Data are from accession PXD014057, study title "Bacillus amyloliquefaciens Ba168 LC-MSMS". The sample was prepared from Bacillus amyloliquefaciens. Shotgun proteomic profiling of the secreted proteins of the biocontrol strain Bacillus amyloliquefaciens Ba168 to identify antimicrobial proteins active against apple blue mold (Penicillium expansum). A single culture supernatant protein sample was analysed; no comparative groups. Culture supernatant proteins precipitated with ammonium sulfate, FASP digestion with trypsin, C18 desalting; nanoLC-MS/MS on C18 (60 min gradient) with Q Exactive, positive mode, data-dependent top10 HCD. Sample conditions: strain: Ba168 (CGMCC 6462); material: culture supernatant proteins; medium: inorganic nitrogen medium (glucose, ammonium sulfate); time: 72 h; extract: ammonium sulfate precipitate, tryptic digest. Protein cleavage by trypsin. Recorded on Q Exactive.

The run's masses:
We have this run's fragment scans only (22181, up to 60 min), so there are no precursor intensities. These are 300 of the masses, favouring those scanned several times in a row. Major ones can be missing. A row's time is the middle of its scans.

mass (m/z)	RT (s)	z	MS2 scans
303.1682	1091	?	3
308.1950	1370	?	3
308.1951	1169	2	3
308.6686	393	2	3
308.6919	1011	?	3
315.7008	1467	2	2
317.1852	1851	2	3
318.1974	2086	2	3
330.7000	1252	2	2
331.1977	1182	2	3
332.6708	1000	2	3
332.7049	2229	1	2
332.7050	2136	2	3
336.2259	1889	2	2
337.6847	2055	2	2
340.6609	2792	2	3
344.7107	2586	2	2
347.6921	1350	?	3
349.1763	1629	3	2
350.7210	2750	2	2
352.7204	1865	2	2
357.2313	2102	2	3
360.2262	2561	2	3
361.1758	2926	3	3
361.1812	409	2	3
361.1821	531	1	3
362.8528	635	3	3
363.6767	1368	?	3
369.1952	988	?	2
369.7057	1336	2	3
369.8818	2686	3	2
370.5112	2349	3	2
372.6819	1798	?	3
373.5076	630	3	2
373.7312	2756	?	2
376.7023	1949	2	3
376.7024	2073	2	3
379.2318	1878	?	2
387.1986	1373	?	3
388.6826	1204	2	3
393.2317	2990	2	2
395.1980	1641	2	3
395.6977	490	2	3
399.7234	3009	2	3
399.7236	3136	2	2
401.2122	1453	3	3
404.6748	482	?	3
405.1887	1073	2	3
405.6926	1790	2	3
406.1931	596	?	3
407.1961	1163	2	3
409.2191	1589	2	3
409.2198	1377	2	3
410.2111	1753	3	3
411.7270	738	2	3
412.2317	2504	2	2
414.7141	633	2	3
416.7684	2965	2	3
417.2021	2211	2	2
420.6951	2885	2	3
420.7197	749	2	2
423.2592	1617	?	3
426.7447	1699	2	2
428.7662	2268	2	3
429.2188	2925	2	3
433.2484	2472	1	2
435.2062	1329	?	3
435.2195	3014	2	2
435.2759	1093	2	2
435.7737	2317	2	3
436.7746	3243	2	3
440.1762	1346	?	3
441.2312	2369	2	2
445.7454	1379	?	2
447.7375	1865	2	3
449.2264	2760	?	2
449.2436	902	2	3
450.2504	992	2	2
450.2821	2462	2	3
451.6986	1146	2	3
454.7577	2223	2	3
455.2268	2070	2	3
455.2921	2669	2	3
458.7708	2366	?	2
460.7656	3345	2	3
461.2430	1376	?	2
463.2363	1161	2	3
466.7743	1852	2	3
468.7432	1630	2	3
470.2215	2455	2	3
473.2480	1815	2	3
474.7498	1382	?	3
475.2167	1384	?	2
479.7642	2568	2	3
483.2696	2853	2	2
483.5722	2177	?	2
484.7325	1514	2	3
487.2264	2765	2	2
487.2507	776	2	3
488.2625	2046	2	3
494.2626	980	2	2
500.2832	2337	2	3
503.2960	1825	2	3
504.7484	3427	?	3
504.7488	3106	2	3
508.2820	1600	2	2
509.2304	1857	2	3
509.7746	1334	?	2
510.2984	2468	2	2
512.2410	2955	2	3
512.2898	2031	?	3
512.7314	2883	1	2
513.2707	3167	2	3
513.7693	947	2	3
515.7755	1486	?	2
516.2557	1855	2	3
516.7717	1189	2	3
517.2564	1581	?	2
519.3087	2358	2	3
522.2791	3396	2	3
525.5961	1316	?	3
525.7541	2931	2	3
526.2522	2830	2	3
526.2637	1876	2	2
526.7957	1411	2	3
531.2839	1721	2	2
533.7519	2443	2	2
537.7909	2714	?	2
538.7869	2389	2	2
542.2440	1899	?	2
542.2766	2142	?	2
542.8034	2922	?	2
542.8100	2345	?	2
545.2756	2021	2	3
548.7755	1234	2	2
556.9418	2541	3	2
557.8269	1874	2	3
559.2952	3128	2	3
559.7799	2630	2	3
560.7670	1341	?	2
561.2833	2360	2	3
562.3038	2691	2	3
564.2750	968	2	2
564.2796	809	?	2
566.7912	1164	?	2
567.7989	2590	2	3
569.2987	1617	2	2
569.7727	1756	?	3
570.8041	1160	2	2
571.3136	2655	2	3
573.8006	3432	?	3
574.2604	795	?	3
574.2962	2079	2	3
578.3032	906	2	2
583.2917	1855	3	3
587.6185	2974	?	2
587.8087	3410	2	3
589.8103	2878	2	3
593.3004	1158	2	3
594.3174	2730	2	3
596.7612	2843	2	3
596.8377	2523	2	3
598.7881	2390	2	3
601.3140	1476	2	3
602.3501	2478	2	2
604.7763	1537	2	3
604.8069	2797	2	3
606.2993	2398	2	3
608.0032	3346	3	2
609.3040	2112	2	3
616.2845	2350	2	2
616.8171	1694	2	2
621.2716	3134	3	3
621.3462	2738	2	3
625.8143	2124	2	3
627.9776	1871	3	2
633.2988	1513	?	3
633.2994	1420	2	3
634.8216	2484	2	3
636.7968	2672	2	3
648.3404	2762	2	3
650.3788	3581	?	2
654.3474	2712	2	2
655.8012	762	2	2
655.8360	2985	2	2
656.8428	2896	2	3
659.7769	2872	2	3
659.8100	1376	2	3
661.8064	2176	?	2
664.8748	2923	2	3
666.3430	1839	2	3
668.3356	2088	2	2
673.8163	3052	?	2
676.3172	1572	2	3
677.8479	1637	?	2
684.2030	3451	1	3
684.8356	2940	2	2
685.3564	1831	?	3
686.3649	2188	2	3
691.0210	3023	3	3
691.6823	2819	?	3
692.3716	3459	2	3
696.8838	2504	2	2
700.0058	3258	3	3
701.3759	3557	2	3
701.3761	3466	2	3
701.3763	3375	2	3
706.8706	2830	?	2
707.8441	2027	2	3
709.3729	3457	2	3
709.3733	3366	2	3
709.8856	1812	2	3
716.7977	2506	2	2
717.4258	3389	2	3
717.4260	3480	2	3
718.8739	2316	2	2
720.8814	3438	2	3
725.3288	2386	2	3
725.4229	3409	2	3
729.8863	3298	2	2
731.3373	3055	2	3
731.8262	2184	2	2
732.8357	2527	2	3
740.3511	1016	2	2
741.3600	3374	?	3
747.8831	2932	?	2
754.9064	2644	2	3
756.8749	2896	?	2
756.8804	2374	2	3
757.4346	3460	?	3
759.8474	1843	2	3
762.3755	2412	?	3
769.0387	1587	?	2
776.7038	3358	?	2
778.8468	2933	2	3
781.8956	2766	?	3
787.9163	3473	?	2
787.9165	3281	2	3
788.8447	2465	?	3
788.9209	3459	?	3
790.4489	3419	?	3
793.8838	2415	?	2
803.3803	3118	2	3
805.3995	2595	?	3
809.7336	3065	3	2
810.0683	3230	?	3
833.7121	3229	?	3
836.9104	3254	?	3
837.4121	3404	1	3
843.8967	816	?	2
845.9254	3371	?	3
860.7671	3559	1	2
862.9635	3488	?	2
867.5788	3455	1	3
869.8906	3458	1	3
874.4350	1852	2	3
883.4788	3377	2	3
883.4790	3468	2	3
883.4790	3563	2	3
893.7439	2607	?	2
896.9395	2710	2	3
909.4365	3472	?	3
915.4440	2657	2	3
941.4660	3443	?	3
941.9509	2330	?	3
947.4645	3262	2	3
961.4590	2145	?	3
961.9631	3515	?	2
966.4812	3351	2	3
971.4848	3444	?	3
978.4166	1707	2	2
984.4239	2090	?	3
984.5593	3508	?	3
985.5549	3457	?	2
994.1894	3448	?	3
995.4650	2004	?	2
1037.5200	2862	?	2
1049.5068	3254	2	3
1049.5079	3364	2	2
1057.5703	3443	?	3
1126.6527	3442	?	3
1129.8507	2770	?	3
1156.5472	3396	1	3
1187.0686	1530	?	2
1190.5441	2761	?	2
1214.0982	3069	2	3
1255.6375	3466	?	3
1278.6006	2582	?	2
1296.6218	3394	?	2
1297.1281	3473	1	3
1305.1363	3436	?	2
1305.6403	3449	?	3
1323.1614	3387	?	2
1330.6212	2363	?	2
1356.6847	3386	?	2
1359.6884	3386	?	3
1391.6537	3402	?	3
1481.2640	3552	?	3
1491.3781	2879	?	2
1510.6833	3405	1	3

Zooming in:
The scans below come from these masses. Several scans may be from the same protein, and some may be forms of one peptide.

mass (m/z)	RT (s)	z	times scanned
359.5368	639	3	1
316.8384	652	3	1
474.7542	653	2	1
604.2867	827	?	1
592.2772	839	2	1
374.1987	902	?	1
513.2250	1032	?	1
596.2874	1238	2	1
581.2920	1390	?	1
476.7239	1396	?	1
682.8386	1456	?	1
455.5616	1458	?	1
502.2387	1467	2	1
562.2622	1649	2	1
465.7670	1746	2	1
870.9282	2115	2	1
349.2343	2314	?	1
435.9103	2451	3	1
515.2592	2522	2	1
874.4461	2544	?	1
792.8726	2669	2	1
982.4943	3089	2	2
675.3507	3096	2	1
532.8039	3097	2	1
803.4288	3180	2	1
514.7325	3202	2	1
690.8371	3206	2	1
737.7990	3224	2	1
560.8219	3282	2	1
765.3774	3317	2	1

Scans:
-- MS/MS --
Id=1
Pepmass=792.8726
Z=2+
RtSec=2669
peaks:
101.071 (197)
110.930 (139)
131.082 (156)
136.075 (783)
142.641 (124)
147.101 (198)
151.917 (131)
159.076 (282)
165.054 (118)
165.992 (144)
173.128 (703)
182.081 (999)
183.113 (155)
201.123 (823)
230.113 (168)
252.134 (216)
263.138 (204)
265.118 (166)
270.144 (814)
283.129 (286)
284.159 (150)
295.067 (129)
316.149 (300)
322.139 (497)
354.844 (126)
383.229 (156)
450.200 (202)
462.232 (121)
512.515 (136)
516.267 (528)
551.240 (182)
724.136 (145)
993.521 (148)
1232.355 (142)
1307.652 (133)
Peak identities: -
Proposed peptide: unidentified

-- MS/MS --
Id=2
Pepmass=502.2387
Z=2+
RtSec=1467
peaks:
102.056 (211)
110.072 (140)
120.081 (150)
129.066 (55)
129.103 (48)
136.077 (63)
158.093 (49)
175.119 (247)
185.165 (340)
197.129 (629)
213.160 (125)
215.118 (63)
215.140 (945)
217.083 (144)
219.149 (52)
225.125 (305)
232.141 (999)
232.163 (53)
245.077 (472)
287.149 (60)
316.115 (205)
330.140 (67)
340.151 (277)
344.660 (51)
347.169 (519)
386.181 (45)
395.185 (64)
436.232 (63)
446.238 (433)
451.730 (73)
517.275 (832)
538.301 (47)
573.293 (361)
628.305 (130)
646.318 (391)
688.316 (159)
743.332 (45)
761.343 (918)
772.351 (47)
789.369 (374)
Peak identities:
y1 +R: 175.119
y2 +G: 232.141
y3 +D: 347.169
y4 +V: 446.238
y5 +A: 517.275
y6 +E: 646.318
y7 +D: 761.343
y1-17: 158.093
y3-17: 330.140
y6-18: 628.305
y7-18: 743.332
b2-18: 225.125
b3-18: 340.151
a1: 102.056
a2: 215.140
internal DE-28: 217.083
internal DE: 245.077
internal DEA: 316.115
Proposed peptide: ELDEAVDGR
ID confidence: 0.99
Runners-up: none found
Source protein: Glutamyl-tRNA(Gln) amidotransferase subunit A (gatA, A0AAP4DJT6)

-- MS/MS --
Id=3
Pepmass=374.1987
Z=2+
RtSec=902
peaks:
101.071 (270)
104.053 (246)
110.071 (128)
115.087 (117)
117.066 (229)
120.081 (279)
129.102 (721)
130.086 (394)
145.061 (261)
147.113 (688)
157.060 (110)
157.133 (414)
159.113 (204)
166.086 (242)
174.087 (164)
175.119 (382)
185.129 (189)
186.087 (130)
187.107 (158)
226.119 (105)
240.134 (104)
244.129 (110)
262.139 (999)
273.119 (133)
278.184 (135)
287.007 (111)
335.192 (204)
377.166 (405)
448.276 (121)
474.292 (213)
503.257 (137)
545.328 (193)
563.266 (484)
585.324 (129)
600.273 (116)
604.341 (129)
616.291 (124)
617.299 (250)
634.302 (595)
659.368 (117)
Peak identities:
y1 +K: 147.113
y2 +D: 262.139
y3 +D: 377.166
y5 +SV: 563.266
y6 +A: 634.302
b2 +IA: 185.129
y1-18: 129.102
y1-17: 130.086
y2-18: 244.129
y6-18: 616.291
a2: 157.133
internal SV-28: 159.113
internal SV: 187.107
Proposed peptide: IASVDDK
ID confidence: 0.90
Runners-up: none found
Source protein: Glutamyl-tRNA(Gln) amidotransferase subunit A (gatA, A0AAP4DJT6)

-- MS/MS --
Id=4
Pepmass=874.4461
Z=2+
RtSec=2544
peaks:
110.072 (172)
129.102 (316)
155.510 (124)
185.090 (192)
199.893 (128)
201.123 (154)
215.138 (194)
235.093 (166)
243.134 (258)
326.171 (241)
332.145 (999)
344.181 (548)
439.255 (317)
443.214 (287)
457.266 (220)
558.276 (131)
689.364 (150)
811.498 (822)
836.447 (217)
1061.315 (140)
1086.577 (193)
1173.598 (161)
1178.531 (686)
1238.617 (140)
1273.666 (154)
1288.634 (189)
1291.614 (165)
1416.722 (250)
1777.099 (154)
Peak identities:
y2 +SE: 235.093
y3 +P: 332.145
y10: 1178.531
y11 +I: 1291.614
b2 +IE: 243.134
b3 +T: 344.181
b4 +L: 457.266
b7 +IHE: 836.447
b9 +LH: 1086.577
b10 +S: 1173.598
b11 +D: 1288.634
b12 +K: 1416.722
y4-17: 443.214
b3-18: 326.171
b4-18: 439.255
a2: 215.138
internal PS: 185.090
immonium H: 110.072
Proposed peptide: IETLIHELHSDKPSE
ID confidence: 0.99
Runners-up: none found
Source protein: Ribosome-binding factor A (rbfA, A0A9Q5P4Q5)

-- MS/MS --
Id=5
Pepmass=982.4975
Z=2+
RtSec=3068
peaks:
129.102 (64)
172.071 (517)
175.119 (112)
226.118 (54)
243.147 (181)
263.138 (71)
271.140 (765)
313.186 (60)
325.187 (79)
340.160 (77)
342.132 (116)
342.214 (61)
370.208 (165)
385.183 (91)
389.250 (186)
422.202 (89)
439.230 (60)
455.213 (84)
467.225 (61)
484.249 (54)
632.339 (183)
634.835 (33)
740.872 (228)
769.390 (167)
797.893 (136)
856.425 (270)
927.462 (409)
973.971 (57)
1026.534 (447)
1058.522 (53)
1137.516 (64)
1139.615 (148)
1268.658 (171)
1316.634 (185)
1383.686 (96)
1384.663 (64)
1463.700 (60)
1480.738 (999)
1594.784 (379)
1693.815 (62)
Peak identities:
y1 +R: 175.119
y3 +TL: 389.250
y6 +GAD: 632.339
y7 +H: 769.390
y8 +S: 856.425
y9 +A: 927.462
y10 +V: 1026.534
y11 +I: 1139.615
y12 +E: 1268.658
y12^2+: 634.835
y13 +D: 1383.686
y14 +P: 1480.738
y14^2+: 740.872
y15 +N: 1594.784
y15^2+: 797.893
b2 +GN: 172.071
b3 +V: 271.140
b4 +V: 370.208
b5 +N: 484.249
y14-17: 1463.700
b5-17: 467.225
a3: 243.147
a4: 342.214
internal NVV: 313.186
internal PDE: 342.132
internal PDEI: 455.213
Proposed peptide: GNVVNPDEIVASHGADTLR
ID confidence: 0.99
Runners-up: none found
Source protein: Leucine--tRNA ligase (leuS, A0AAP4DHA5)

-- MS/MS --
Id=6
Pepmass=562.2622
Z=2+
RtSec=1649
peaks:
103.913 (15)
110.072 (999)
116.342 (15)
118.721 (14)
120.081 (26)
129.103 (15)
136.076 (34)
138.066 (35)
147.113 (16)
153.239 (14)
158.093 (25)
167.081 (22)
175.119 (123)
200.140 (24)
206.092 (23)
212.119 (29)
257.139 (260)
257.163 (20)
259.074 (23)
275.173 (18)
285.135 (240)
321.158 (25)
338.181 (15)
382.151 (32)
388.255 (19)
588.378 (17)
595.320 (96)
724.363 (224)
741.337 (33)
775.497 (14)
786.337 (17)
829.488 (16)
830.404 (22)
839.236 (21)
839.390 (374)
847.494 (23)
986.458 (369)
Peak identities:
y1 +R: 175.119
y2 +Y: 338.181
y5 +GTV: 595.320
y6 +E: 724.363
y7 +D: 839.390
y8 +F: 986.458
b2 +HF: 285.135
b7: 786.337
y1-17: 158.093
y2-17: 321.158
b3-18: 382.151
a2: 257.139
immonium H: 110.072
immonium F: 120.081
immonium Y: 136.076
Proposed peptide: HFDEGTVYR
ID confidence: 0.99
Runners-up: none found
Source protein: Glutamyl-tRNA(Gln) amidotransferase subunit A (gatA, A0AAP4DJT6)

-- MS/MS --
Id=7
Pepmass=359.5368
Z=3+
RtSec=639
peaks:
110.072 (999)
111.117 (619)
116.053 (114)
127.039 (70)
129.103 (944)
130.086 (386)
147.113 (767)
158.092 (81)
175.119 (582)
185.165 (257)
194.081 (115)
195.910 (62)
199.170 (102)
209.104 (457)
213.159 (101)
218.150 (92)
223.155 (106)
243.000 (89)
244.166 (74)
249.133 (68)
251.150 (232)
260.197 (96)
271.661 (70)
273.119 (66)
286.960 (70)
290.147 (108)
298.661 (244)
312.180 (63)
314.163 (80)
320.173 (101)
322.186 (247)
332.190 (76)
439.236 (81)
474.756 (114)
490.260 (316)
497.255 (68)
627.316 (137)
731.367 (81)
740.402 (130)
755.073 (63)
Peak identities:
y1 +K: 147.113
y2 +A: 218.150
y3 +N: 332.190
y5 +SA: 490.260
y6 +H: 627.316
y6^2+: 314.163
y7 +L: 740.402
y8^2+ +H: 439.236
y9^2+ +A: 474.756
y1-18: 129.103
y1-17: 130.086
b3-17: 320.173
internal SAN: 273.119
internal AHL: 322.186
immonium H: 110.072
Proposed peptide: KAHLHSANAK
ID confidence: 0.99
Runners-up: none found
Source protein: Thioredoxin (BKP66_15840, A0A0D7XPA2)

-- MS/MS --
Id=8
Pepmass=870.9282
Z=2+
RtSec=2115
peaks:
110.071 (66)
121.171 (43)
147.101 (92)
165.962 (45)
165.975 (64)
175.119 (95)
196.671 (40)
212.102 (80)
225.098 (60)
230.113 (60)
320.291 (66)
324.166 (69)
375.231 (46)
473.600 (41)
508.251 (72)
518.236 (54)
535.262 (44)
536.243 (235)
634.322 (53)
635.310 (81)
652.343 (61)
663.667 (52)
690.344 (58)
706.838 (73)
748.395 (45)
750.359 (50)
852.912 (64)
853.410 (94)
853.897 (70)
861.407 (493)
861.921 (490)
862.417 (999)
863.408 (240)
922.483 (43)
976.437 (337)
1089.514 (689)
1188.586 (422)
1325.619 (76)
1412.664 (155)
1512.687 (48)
Peak identities:
y1 +R: 175.119
y3 +LS: 375.231
y6 +GEE: 690.344
y8 +GN: 861.407
y9 +D: 976.437
y10 +I: 1089.514
y11 +V: 1188.586
y12 +H: 1325.619
y13 +S: 1412.664
y13^2+: 706.838
b2 +QT: 230.113
b6: 652.343
b2-18: 212.102
b5-18: 535.262
b5-17: 536.243
b6-18: 634.322
b6-17: 635.310
b7-17: 748.395
parent-18^2+: 861.921
parent-17^2+: 862.417
internal SH: 225.098
internal VSH: 324.166
immonium H: 110.071
Proposed peptide: QTVSHVIDGNGEELSR
ID confidence: 0.99
Runners-up: none found
Source protein: Major capsid protein (BKP66_03140, A0AAP7TCW5)

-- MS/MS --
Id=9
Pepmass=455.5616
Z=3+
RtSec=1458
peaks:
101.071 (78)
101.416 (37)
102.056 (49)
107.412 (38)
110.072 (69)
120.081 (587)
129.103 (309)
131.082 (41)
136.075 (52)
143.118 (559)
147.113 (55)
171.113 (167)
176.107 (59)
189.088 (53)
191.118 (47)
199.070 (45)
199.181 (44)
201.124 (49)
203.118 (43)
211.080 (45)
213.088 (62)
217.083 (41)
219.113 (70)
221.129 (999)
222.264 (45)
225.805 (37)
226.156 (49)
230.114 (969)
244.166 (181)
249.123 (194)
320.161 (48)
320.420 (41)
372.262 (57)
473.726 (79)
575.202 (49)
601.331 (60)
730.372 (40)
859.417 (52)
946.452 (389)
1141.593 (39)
Peak identities:
y1 +K: 147.113
y2 +P: 244.166
y3 +K: 372.262
y5 +ND: 601.331
y6 +E: 730.372
y7 +E: 859.417
y8 +S: 946.452
y8^2+: 473.726
b2 +TF: 249.123
b3 +A: 320.161
y1-18: 129.103
y2-18: 226.156
a2: 221.129
internal AV-28: 143.118
internal AV: 171.113
internal SE-28: 189.088
internal FA-28: 191.118
internal SE-18: 199.070
internal SE: 217.083
internal FA: 219.113
immonium E: 102.056
immonium F: 120.081
Proposed peptide: TFAVSEENDKPK
ID confidence: 0.99
Runners-up: none found
Source protein: Leucine--tRNA ligase (leuS, A0AAP4DHA5)

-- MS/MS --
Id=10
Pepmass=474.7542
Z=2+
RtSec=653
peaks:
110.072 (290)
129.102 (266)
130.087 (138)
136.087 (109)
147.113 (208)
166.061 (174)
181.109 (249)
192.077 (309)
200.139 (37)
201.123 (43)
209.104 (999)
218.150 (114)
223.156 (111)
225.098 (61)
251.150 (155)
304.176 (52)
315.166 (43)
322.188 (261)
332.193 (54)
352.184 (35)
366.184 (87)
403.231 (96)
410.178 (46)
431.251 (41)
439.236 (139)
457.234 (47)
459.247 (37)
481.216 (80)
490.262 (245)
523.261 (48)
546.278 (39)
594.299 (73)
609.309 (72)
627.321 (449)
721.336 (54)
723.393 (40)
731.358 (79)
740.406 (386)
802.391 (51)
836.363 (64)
Relative to scan 7, this peptide measures about 128.09 Da lighter. The peaks in common include scan 7's y1, y2, y3, y5, y6, y7 and y8^2+.
Peak identities:
y1 +K: 147.113
y2 +A: 218.150
y3 +N: 332.193
y4 +A: 403.231
y5 +S: 490.262
y6 +H: 627.321
y7 +L: 740.406
y8^2+ +H: 439.236
b2 +AH: 209.104
b3 +L: 322.188
b4 +H: 459.247
b5 +S: 546.278
b7 +AN: 731.358
b7^2+: 366.184
b8 +A: 802.391
y1-18: 129.102
y1-17: 130.087
y2-18: 200.139
y2-17: 201.123
y3-17: 315.166
y6-18: 609.309
b3-18: 304.176
a2: 181.109
a4: 431.251
internal HL-28: 223.156
internal HS: 225.098
internal HL: 251.150
internal HSAN: 410.178
immonium H: 110.072
Proposed peptide: AHLHSANAK
ID confidence: 0.99
Runners-up: none found
Source protein: Thioredoxin (BKP66_15840, A0A0D7XPA2)

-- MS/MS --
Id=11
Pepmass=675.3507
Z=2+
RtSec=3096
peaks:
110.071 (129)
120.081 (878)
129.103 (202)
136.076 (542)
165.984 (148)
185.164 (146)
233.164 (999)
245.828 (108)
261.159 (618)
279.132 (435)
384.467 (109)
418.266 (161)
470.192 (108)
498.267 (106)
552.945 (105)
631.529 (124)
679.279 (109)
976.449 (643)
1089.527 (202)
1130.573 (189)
Peak identities:
y4: 418.266
y9: 976.449
y10 +I: 1089.527
b2 +LF: 261.159
y1-18: 129.103
a2: 233.164
immonium F: 120.081
Proposed peptide: LFIEENGELTGK
ID confidence: 0.85
Runners-up: none found
Source protein: Leucine--tRNA ligase (leuS, A0AAP4DHA5)

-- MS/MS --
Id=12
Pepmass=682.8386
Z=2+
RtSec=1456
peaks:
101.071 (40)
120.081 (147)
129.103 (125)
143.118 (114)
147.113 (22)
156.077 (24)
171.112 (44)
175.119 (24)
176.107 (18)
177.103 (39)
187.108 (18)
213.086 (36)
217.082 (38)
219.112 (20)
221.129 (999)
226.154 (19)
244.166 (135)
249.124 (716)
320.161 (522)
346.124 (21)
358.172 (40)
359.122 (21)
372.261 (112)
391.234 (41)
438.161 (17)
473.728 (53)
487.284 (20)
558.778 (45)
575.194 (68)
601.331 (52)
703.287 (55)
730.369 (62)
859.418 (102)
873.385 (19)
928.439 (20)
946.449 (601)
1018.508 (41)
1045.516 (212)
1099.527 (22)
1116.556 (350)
Same neutral mass as scan 9, in a different charge state and at about the same time. Shared peaks include that scan's y1, y2, y3, y5, y6, y7, y8 and y8^2+.
Peak identities:
y1 +K: 147.113
y2 +P: 244.166
y3 +K: 372.261
y4 +D: 487.284
y5 +N: 601.331
y6 +E: 730.369
y7 +E: 859.418
y8 +S: 946.449
y8^2+: 473.728
y9 +V: 1045.516
y10 +A: 1116.556
y10^2+: 558.778
b2 +TF: 249.124
b3 +A: 320.161
y1-18: 129.103
y2-18: 226.154
y8-18: 928.439
y10-17: 1099.527
a2: 221.129
internal AV-28: 143.118
internal AV: 171.112
internal VS: 187.108
internal SE: 217.082
internal FA: 219.112
internal SEE: 346.124
internal NDK: 358.172
internal END: 359.122
immonium F: 120.081
Proposed peptide: TFAVSEENDKPK
ID confidence: 0.99
Runners-up: none found
Source protein: Leucine--tRNA ligase (leuS, A0AAP4DHA5)

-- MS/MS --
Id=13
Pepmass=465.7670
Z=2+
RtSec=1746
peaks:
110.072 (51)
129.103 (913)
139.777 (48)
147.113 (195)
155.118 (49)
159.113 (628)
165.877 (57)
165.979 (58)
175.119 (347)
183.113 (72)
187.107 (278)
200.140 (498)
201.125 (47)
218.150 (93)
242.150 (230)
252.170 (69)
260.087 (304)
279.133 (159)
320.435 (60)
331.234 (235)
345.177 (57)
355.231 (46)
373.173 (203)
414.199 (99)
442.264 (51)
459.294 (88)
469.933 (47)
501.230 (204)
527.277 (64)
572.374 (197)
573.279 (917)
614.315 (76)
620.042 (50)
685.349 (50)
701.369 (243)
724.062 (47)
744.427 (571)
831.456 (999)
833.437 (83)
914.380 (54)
Peak identities:
y1 +K: 147.113
y2 +A: 218.150
y3 +I: 331.234
y4 +Q: 459.294
y5 +L: 572.374
y7 +GD: 744.427
y8 +S: 831.456
b2 +VS: 187.107
y1-18: 129.103
y2-18: 200.140
y2-17: 201.125
y4-17: 442.264
a2: 159.113
internal SGD: 260.087
internal SGDL: 373.173
internal GDLQ: 414.199
Proposed peptide: VSGDLQIAK
ID confidence: 0.99
Runners-up: none found
Source protein: Ribosome-binding factor A (rbfA, A0A9Q5P4Q5)

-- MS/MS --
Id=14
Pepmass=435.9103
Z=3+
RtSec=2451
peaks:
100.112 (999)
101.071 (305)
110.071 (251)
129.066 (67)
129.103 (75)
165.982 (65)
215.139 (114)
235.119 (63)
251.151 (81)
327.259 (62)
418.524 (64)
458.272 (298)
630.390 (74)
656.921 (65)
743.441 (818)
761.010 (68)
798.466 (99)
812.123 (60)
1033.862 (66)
Peak identities: -
Proposed peptide: no peptide assigned

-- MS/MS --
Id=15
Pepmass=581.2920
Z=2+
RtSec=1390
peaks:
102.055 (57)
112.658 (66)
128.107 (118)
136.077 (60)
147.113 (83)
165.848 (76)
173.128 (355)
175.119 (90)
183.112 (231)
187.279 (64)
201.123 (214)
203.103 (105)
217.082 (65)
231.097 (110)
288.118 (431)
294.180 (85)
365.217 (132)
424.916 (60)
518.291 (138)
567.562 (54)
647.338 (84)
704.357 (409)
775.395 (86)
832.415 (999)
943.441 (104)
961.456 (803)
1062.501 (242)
Peak identities:
y1 +R: 175.119
y4 +TLE: 518.291
y5 +E: 647.338
y6 +G: 704.357
y7 +A: 775.395
y8 +G: 832.415
y9 +E: 961.456
y10 +T: 1062.501
b2 +VT: 201.123
y9-18: 943.441
b2-18: 183.112
a2: 173.128
internal TE-28: 203.103
internal TE: 231.097
internal TEG: 288.118
immonium E: 102.055
Proposed peptide: VTEGAGETLER
ID confidence: 0.99
Runners-up: none found
Source protein: Leucine--tRNA ligase (leuS, A0AAP4DHA5)

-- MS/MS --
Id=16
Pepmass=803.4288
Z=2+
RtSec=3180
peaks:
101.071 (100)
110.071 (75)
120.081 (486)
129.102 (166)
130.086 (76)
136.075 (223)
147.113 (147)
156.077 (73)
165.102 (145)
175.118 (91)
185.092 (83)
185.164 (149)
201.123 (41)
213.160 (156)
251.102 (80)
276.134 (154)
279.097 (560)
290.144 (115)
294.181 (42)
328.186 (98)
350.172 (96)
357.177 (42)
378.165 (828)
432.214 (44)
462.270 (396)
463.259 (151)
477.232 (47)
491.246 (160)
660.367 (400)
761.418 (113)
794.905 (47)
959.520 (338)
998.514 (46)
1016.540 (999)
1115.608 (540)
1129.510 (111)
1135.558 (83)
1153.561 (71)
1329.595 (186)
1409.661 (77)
Peak identities:
y1 +K: 147.113
y2 +F: 294.181
y4 +PA: 462.270
y6 +PT: 660.367
y7 +T: 761.418
y9 +PT: 959.520
y10 +G: 1016.540
y11 +V: 1115.608
b2 +YD: 279.097
b3 +V: 378.165
b4 +I: 491.246
y1-18: 129.102
y1-17: 130.086
a2: 251.102
a3: 350.172
internal VI-28: 185.164
internal VI: 213.160
internal DVI: 328.186
internal GPTT: 357.177
immonium F: 120.081
immonium Y: 136.075
Proposed peptide: YDVIVGPTTPTPAFK
ID confidence: 0.99
Runners-up: none found
Source protein: Glutamyl-tRNA(Gln) amidotransferase subunit A (gatA, A0AAP4DJT6)

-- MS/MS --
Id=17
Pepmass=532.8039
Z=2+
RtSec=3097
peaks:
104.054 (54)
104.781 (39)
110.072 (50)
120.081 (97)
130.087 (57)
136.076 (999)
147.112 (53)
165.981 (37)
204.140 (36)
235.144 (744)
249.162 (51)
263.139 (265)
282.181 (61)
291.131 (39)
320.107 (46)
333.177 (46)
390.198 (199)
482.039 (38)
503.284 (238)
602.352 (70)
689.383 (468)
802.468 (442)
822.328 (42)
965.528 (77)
Peak identities:
y1 +K: 147.112
y3 +GE: 333.177
y4 +G: 390.198
y5 +L: 503.284
y6 +V: 602.352
y7 +S: 689.383
y8 +I: 802.468
y9 +Y: 965.528
b2 +VY: 263.139
y1-17: 130.087
a2: 235.144
immonium Y: 136.076
Proposed peptide: VYISVLGGEK
ID confidence: 0.99
Runners-up: none found
Source protein: Ribosome-binding factor A (rbfA, A0A9Q5P4Q5)

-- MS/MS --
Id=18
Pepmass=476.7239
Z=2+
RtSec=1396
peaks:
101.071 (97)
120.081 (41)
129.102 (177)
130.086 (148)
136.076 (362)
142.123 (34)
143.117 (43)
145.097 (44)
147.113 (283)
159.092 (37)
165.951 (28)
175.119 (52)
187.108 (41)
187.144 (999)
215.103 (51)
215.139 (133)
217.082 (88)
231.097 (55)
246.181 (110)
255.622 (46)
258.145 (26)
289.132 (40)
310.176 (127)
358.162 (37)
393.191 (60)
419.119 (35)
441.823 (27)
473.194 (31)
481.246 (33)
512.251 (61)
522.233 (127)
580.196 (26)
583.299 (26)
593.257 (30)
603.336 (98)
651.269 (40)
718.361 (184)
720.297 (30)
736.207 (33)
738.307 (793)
Peak identities:
y1 +R: 175.119
y3 +SM: 393.191
y4 +E: 522.233
y6 +SE: 738.307
b2 +TL: 215.139
y2-17: 289.132
y6-18: 720.297
a2: 187.144
internal SE: 217.082
Proposed peptide: TLSEESMR
ID confidence: 0.90
Runners-up: none found
Source protein: N-acetyldiaminopimelate deacetylase (BKP66_02405, A0AAP7NAF1)

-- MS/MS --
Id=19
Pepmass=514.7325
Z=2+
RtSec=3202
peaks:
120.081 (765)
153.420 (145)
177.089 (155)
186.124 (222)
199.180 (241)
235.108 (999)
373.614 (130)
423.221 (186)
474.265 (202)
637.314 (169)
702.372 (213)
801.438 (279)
Peak identities:
y3 +FEK: 423.221
y5 +DV: 637.314
a2: 235.108
immonium F: 120.081
Proposed peptide: DFEDVFEK
ID confidence: 0.90
Runners-up: none found
Source protein: Glutamyl-tRNA(Gln) amidotransferase subunit A (gatA, A0AAP4DJT6)

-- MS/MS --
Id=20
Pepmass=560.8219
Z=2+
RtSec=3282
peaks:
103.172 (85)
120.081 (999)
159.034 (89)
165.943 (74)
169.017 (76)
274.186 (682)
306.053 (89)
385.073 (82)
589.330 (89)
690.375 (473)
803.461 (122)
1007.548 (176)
Peak identities:
y2 +VR: 274.186
y5 +VTD: 589.330
y6 +T: 690.375
y7 +L: 803.461
y9 +GF: 1007.548
immonium F: 120.081
Proposed peptide: IGFLTVTDVR
ID confidence: 0.99
Runners-up: none found
Source protein: Ribosome-binding factor A (rbfA, A0A9Q5P4Q5)

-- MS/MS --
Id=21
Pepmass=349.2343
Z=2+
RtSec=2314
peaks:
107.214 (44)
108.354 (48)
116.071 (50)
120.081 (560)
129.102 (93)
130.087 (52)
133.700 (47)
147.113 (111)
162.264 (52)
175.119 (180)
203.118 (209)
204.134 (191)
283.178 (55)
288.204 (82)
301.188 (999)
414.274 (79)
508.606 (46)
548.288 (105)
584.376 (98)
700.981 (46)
Peak identities:
y1 +K: 147.113
y2 +G: 204.134
y3 +P: 301.188
y6 +IAV: 584.376
y1-18: 129.102
y1-17: 130.087
y3-18: 283.178
Proposed peptide: IIAVPGK
ID confidence: 0.95
Runners-up: none found
Source protein: Leucine--tRNA ligase (leuS, A0AAP4DHA5)

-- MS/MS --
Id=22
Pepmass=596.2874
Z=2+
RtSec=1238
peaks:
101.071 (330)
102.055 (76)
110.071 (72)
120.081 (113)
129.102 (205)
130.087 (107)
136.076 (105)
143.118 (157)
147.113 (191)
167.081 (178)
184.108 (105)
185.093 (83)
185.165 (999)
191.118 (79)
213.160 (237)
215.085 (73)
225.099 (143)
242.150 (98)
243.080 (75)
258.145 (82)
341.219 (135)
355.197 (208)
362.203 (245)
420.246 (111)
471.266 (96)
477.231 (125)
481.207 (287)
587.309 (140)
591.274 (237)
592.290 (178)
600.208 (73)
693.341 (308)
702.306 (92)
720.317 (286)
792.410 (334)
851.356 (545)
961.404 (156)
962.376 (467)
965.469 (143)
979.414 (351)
Peak identities:
y1 +K: 147.113
y3 +SQ: 362.203
y4 +D: 477.231
y5 +N: 591.274
y6 +E: 720.317
y7 +M: 851.356
y8 +Q: 979.414
b2 +VI: 213.160
b3 +Q: 341.219
y1-18: 129.102
y1-17: 130.087
y2-17: 258.145
y6-18: 702.306
y8-18: 961.404
y8-18^2+: 481.207
a2: 185.165
internal IQ: 242.150
immonium Q: 101.071
immonium E: 102.055
Proposed peptide: VIQMENDSQK
ID confidence: 0.99
Runners-up: none found
Source protein: Major capsid protein (BKP66_03140, A0AAP7TCW5)

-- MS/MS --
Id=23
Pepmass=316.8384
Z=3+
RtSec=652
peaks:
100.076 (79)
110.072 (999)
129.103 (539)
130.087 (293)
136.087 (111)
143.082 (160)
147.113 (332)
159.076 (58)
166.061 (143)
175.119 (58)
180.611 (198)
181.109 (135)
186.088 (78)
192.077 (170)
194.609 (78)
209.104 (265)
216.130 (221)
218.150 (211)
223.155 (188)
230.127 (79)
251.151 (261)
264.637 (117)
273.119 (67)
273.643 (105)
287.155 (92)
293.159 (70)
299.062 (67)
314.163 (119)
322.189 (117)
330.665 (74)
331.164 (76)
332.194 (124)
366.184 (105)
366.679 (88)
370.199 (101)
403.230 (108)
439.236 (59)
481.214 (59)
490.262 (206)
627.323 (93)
Same neutral mass as scan 10, in a different charge state and at about the same time. Recurring here: scan 10's b7^2+, y1, y2, y3, y4, y5, y6 and y8^2+.
Peak identities:
y1 +K: 147.113
y2 +A: 218.150
y3 +N: 332.194
y4 +A: 403.230
y5 +S: 490.262
y6 +H: 627.323
y6^2+: 314.163
y8^2+ +HL: 439.236
y8^3+: 293.159
b2 +AH: 209.104
b3 +L: 322.189
b4^2+ +H: 230.127
b5^2+ +S: 273.643
b7^2+ +AN: 366.184
y1-18: 129.103
y1-17: 130.087
b5-18^2+: 264.637
a2: 181.109
internal SA: 159.076
internal AN: 186.088
internal HL-28: 223.155
internal HL: 251.151
internal SAN: 273.119
immonium H: 110.072
Proposed peptide: AHLHSANAK
ID confidence: 0.99
Runners-up: none found
Source protein: Thioredoxin (BKP66_15840, A0A0D7XPA2)

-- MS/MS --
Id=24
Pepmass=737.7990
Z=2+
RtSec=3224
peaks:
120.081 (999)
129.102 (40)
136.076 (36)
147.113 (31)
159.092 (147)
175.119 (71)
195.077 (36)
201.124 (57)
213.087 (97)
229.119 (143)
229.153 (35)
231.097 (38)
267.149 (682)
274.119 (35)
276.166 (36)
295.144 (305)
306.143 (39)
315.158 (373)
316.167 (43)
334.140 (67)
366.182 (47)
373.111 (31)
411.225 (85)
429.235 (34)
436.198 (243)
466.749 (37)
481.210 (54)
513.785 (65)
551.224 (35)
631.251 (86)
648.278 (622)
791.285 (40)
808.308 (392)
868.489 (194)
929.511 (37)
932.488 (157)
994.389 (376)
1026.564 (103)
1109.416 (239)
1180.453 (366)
Peak identities:
y1 +R: 175.119
y2 +T: 276.166
y3 +C(cam): 436.198
y4 +D: 551.224
y5 +P: 648.278
y6 +C(cam): 808.308
y7 +W: 994.389
y8 +D: 1109.416
y9 +A: 1180.453
b2 +FF: 295.144
b3 +A: 366.182
b4 +D: 481.210
y5-17: 631.251
y6-17: 791.285
a2: 267.149
internal PD: 213.087
internal FAD: 334.140
immonium F: 120.081
immonium W: 159.092
Proposed peptide: FFADWC(cam)PDC(cam)TR
ID confidence: 0.99
Runners-up: none found
Source protein: Thioredoxin (BKP66_15840, A0A0D7XPA2)

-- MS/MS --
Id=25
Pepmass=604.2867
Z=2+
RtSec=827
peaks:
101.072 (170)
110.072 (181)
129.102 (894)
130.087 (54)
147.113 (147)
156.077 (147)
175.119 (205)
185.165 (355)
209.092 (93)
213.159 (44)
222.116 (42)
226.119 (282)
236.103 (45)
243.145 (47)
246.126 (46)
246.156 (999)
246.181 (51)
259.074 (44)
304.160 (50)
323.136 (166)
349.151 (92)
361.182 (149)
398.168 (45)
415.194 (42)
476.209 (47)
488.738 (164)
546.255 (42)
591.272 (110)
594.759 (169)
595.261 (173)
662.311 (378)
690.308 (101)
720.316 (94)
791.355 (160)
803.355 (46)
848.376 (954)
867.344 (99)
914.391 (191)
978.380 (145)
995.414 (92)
Compared with scan 22, the neutral mass is about 16.00 Da heavier. Recurring here: scan 22's b2, y1, y5 and y6. Moved by the same mass: that scan's y7 to 867.344, y8 to 995.414.
Peak identities:
y1 +K: 147.113
y5: 591.272
y6 +E: 720.316
y7 +M(ox): 867.344
y8 +Q: 995.414
b2 +VI: 213.159
y1-18: 129.102
y1-17: 130.087
y7-64: 803.355
y8-17: 978.380
a2: 185.165
immonium Q: 101.072
Proposed peptide: VIQM(ox)ENDSQK
ID confidence: 0.99
Runners-up: none found
Source protein: Major capsid protein (BKP66_03140, A0AAP7TCW5)

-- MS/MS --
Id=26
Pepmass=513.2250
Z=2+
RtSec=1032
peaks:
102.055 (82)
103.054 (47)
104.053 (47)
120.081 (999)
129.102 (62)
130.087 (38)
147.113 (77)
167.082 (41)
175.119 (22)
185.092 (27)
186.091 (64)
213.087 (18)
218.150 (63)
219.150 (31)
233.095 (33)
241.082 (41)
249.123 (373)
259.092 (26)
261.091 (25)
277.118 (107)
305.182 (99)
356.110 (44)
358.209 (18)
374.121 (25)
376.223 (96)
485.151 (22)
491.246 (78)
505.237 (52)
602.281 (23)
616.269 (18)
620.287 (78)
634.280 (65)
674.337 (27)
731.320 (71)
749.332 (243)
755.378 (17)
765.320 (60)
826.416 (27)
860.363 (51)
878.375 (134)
Peak identities:
y1 +K: 147.113
y2 +A: 218.150
y3 +S: 305.182
y4 +A: 376.223
y5 +D: 491.246
y6 +E: 620.287
y7 +E: 749.332
y8 +E: 878.375
b2 +FE: 277.118
y1-18: 129.102
y1-17: 130.087
y4-18: 358.209
y6-18: 602.281
y7-18: 731.320
y8-18: 860.363
a2: 249.123
internal EE-18: 241.082
internal EE: 259.092
internal EED-18: 356.110
internal EED: 374.121
immonium E: 102.055
immonium F: 120.081
Proposed peptide: FEEEDASAK
ID confidence: 0.99
Runners-up: none found
Source protein: Major capsid protein (BKP66_03140, A0AAP7TCW5)

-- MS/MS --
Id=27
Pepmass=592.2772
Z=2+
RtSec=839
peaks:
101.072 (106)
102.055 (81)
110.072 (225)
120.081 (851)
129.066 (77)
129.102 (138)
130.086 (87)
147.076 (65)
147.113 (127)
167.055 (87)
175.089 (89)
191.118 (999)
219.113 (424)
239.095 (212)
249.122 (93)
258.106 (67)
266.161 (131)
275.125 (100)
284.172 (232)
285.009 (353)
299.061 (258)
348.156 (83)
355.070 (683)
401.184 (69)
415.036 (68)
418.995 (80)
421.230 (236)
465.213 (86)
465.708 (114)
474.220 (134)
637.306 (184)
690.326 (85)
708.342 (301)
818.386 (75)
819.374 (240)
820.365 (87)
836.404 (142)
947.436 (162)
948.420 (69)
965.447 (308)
Peak identities:
y1 +K: 147.113
y2 +H: 284.172
y3 +H: 421.230
y5 +TD: 637.306
y6 +A: 708.342
y7 +Q: 836.404
y8 +E: 965.447
b2 +AF: 219.113
b3 +E: 348.156
y1-18: 129.102
y1-17: 130.086
y2-18: 266.161
y6-18: 690.326
y7-18: 818.386
y7-17: 819.374
y8-18: 947.436
y8-17: 948.420
y8-18^2+: 474.220
a2: 191.118
internal HH: 275.125
immonium Q: 101.072
immonium E: 102.055
immonium H: 110.072
immonium F: 120.081
Proposed peptide: AFEQATDHHK
ID confidence: 0.99
Runners-up: none found
Source protein: Glutamyl-tRNA(Gln) amidotransferase subunit A (gatA, A0AAP4DJT6)

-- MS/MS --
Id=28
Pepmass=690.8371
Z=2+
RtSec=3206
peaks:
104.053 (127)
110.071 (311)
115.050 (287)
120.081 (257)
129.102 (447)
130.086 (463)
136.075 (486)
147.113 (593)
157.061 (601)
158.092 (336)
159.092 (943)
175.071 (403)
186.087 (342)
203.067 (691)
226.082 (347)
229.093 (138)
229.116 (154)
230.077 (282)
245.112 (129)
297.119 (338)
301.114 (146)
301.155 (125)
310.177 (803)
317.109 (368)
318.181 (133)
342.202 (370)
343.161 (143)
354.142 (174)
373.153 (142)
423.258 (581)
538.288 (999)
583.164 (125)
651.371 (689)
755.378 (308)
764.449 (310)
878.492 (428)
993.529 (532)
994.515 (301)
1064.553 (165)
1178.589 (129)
Peak identities:
y1 +K: 147.113
y2 +Y: 310.177
y3 +L: 423.258
y4 +D: 538.288
y5 +I: 651.371
y6 +L: 764.449
y7 +N: 878.492
y8 +D: 993.529
y9 +A: 1064.553
y10 +N: 1178.589
b2 +SD: 203.067
b3 +N: 317.109
y1-18: 129.102
y1-17: 130.086
a2: 175.071
internal NA-28: 158.092
internal NA: 186.087
internal ID: 229.116
internal DN: 230.077
internal DNA: 301.114
internal LID: 342.202
internal DNL: 343.161
immonium Y: 136.075
Proposed peptide: SDNADNLIDLYK
ID confidence: 0.99
Runners-up: none found
Source protein: Glutamyl-tRNA(Gln) amidotransferase subunit A (gatA, A0AAP4DJT6)

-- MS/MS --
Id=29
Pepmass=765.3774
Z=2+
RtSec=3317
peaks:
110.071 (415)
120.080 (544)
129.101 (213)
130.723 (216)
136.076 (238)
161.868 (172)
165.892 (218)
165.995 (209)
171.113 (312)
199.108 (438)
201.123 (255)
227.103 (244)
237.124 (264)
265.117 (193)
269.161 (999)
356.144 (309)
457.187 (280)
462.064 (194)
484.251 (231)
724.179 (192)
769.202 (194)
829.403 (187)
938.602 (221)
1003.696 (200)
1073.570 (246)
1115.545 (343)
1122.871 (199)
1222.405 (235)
Peak identities:
y2 +HI: 269.161
y4 +SQ: 484.251
y9: 1073.570
b2 +TP: 199.108
a2: 171.113
internal VT: 201.123
internal PE: 227.103
internal PEE: 356.144
immonium H: 110.071
immonium F: 120.080
Proposed peptide: TPEEVTEFLSQHI
ID confidence: 0.90
Runners-up: none found
Source protein: Thioredoxin (BKP66_15840, A0A0D7XPA2)

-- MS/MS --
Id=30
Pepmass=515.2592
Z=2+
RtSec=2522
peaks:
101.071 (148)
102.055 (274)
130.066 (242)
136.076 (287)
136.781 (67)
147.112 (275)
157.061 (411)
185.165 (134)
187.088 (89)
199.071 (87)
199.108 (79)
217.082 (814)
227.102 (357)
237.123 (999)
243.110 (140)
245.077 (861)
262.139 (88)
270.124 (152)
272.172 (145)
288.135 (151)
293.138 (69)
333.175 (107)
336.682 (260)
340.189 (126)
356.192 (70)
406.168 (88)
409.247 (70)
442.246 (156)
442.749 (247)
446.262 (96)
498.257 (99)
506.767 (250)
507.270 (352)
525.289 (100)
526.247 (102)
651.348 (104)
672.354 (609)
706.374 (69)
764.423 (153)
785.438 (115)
Peak identities:
y1 +K: 147.112
y2 +D: 262.139
y3 +A: 333.175
y4 +L: 446.262
y6 +PE: 672.354
y6^2+: 336.682
y7 +L: 785.438
b2 +DE: 245.077
a2: 217.082
internal ELP: 340.189
internal PELAD: 526.247
immonium E: 102.055
Proposed peptide: DELPELADK
ID confidence: 0.99
Runners-up: none found
Source protein: Thioredoxin (BKP66_15840, A0A0D7XPA2)

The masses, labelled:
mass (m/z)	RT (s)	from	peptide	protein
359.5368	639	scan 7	KAHLHSANAK	Thioredoxin (A0A0D7XPA2)
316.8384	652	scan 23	AHLHSANAK	Thioredoxin (A0A0D7XPA2)
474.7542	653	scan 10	AHLHSANAK	Thioredoxin (A0A0D7XPA2)
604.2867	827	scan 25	VIQM(ox)ENDSQK	Major capsid protein (A0AAP7TCW5)
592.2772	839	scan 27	AFEQATDHHK	gatA
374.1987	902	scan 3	IASVDDK	gatA
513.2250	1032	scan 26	FEEEDASAK	Major capsid protein (A0AAP7TCW5)
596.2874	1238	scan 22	VIQMENDSQK	Major capsid protein (A0AAP7TCW5)
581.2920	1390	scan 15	VTEGAGETLER	leuS
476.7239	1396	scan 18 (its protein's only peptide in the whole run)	TLSEESMR	N-acetyldiaminopimelate deacetylase (A0AAP7NAF1) (rests on one peptide)
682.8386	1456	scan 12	TFAVSEENDKPK	leuS
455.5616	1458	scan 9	TFAVSEENDKPK	leuS
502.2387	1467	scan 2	ELDEAVDGR	gatA
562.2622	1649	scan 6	HFDEGTVYR	gatA
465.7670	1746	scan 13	VSGDLQIAK	rbfA
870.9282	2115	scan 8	QTVSHVIDGNGEELSR	Major capsid protein (A0AAP7TCW5)
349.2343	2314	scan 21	IIAVPGK	leuS
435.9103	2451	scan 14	unassigned	-
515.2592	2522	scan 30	DELPELADK	Thioredoxin (A0A0D7XPA2)
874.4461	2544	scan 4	IETLIHELHSDKPSE	rbfA
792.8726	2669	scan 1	unassigned	-
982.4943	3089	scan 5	GNVVNPDEIVASHGADTLR	leuS
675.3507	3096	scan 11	LFIEENGELTGK	leuS
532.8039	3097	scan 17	VYISVLGGEK	rbfA
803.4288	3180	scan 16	YDVIVGPTTPTPAFK	gatA
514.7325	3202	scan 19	DFEDVFEK	gatA
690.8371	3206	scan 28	SDNADNLIDLYK	gatA
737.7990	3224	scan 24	FFADWC(cam)PDC(cam)TR	Thioredoxin (A0A0D7XPA2)
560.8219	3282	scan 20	IGFLTVTDVR	rbfA
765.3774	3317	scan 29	TPEEVTEFLSQHI	Thioredoxin (A0A0D7XPA2)

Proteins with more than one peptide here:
- Scans 2, 3, 6, 16, 19, 27 and 28: 7 peptides of Glutamyl-tRNA(Gln) amidotransferase subunit A (gatA, A0AAP4DJT6). These scans cover residues 33-39, 57-65, 333-344, 388-410, 459-467 and 471-480 of its 485 residues.
- Scans 4, 13, 17 and 20: 4 peptides of Ribosome-binding factor A (rbfA, A0A9Q5P4Q5). These scans cover residues 29-57 and 103-117 of its 117 residues.
- Scans 5, 9, 11, 12, 15 and 21: 5 peptides of Leucine--tRNA ligase (leuS, A0AAP4DHA5). These scans cover residues 21-32, 582-600, 633-655 and 791-797 of its 804 residues.
- Scans 7, 10, 23, 24, 29 and 30: 5 peptides of Thioredoxin (BKP66_15840, A0A0D7XPA2). These scans cover residues 24-34, 57-65 and 83-105 of its 105 residues.
- Scans 8, 22, 25 and 26: 3 peptides of Major capsid protein (BKP66_03140, A0AAP7TCW5). These scans cover residues 47-56, 157-172 and 297-305 of its 311 residues.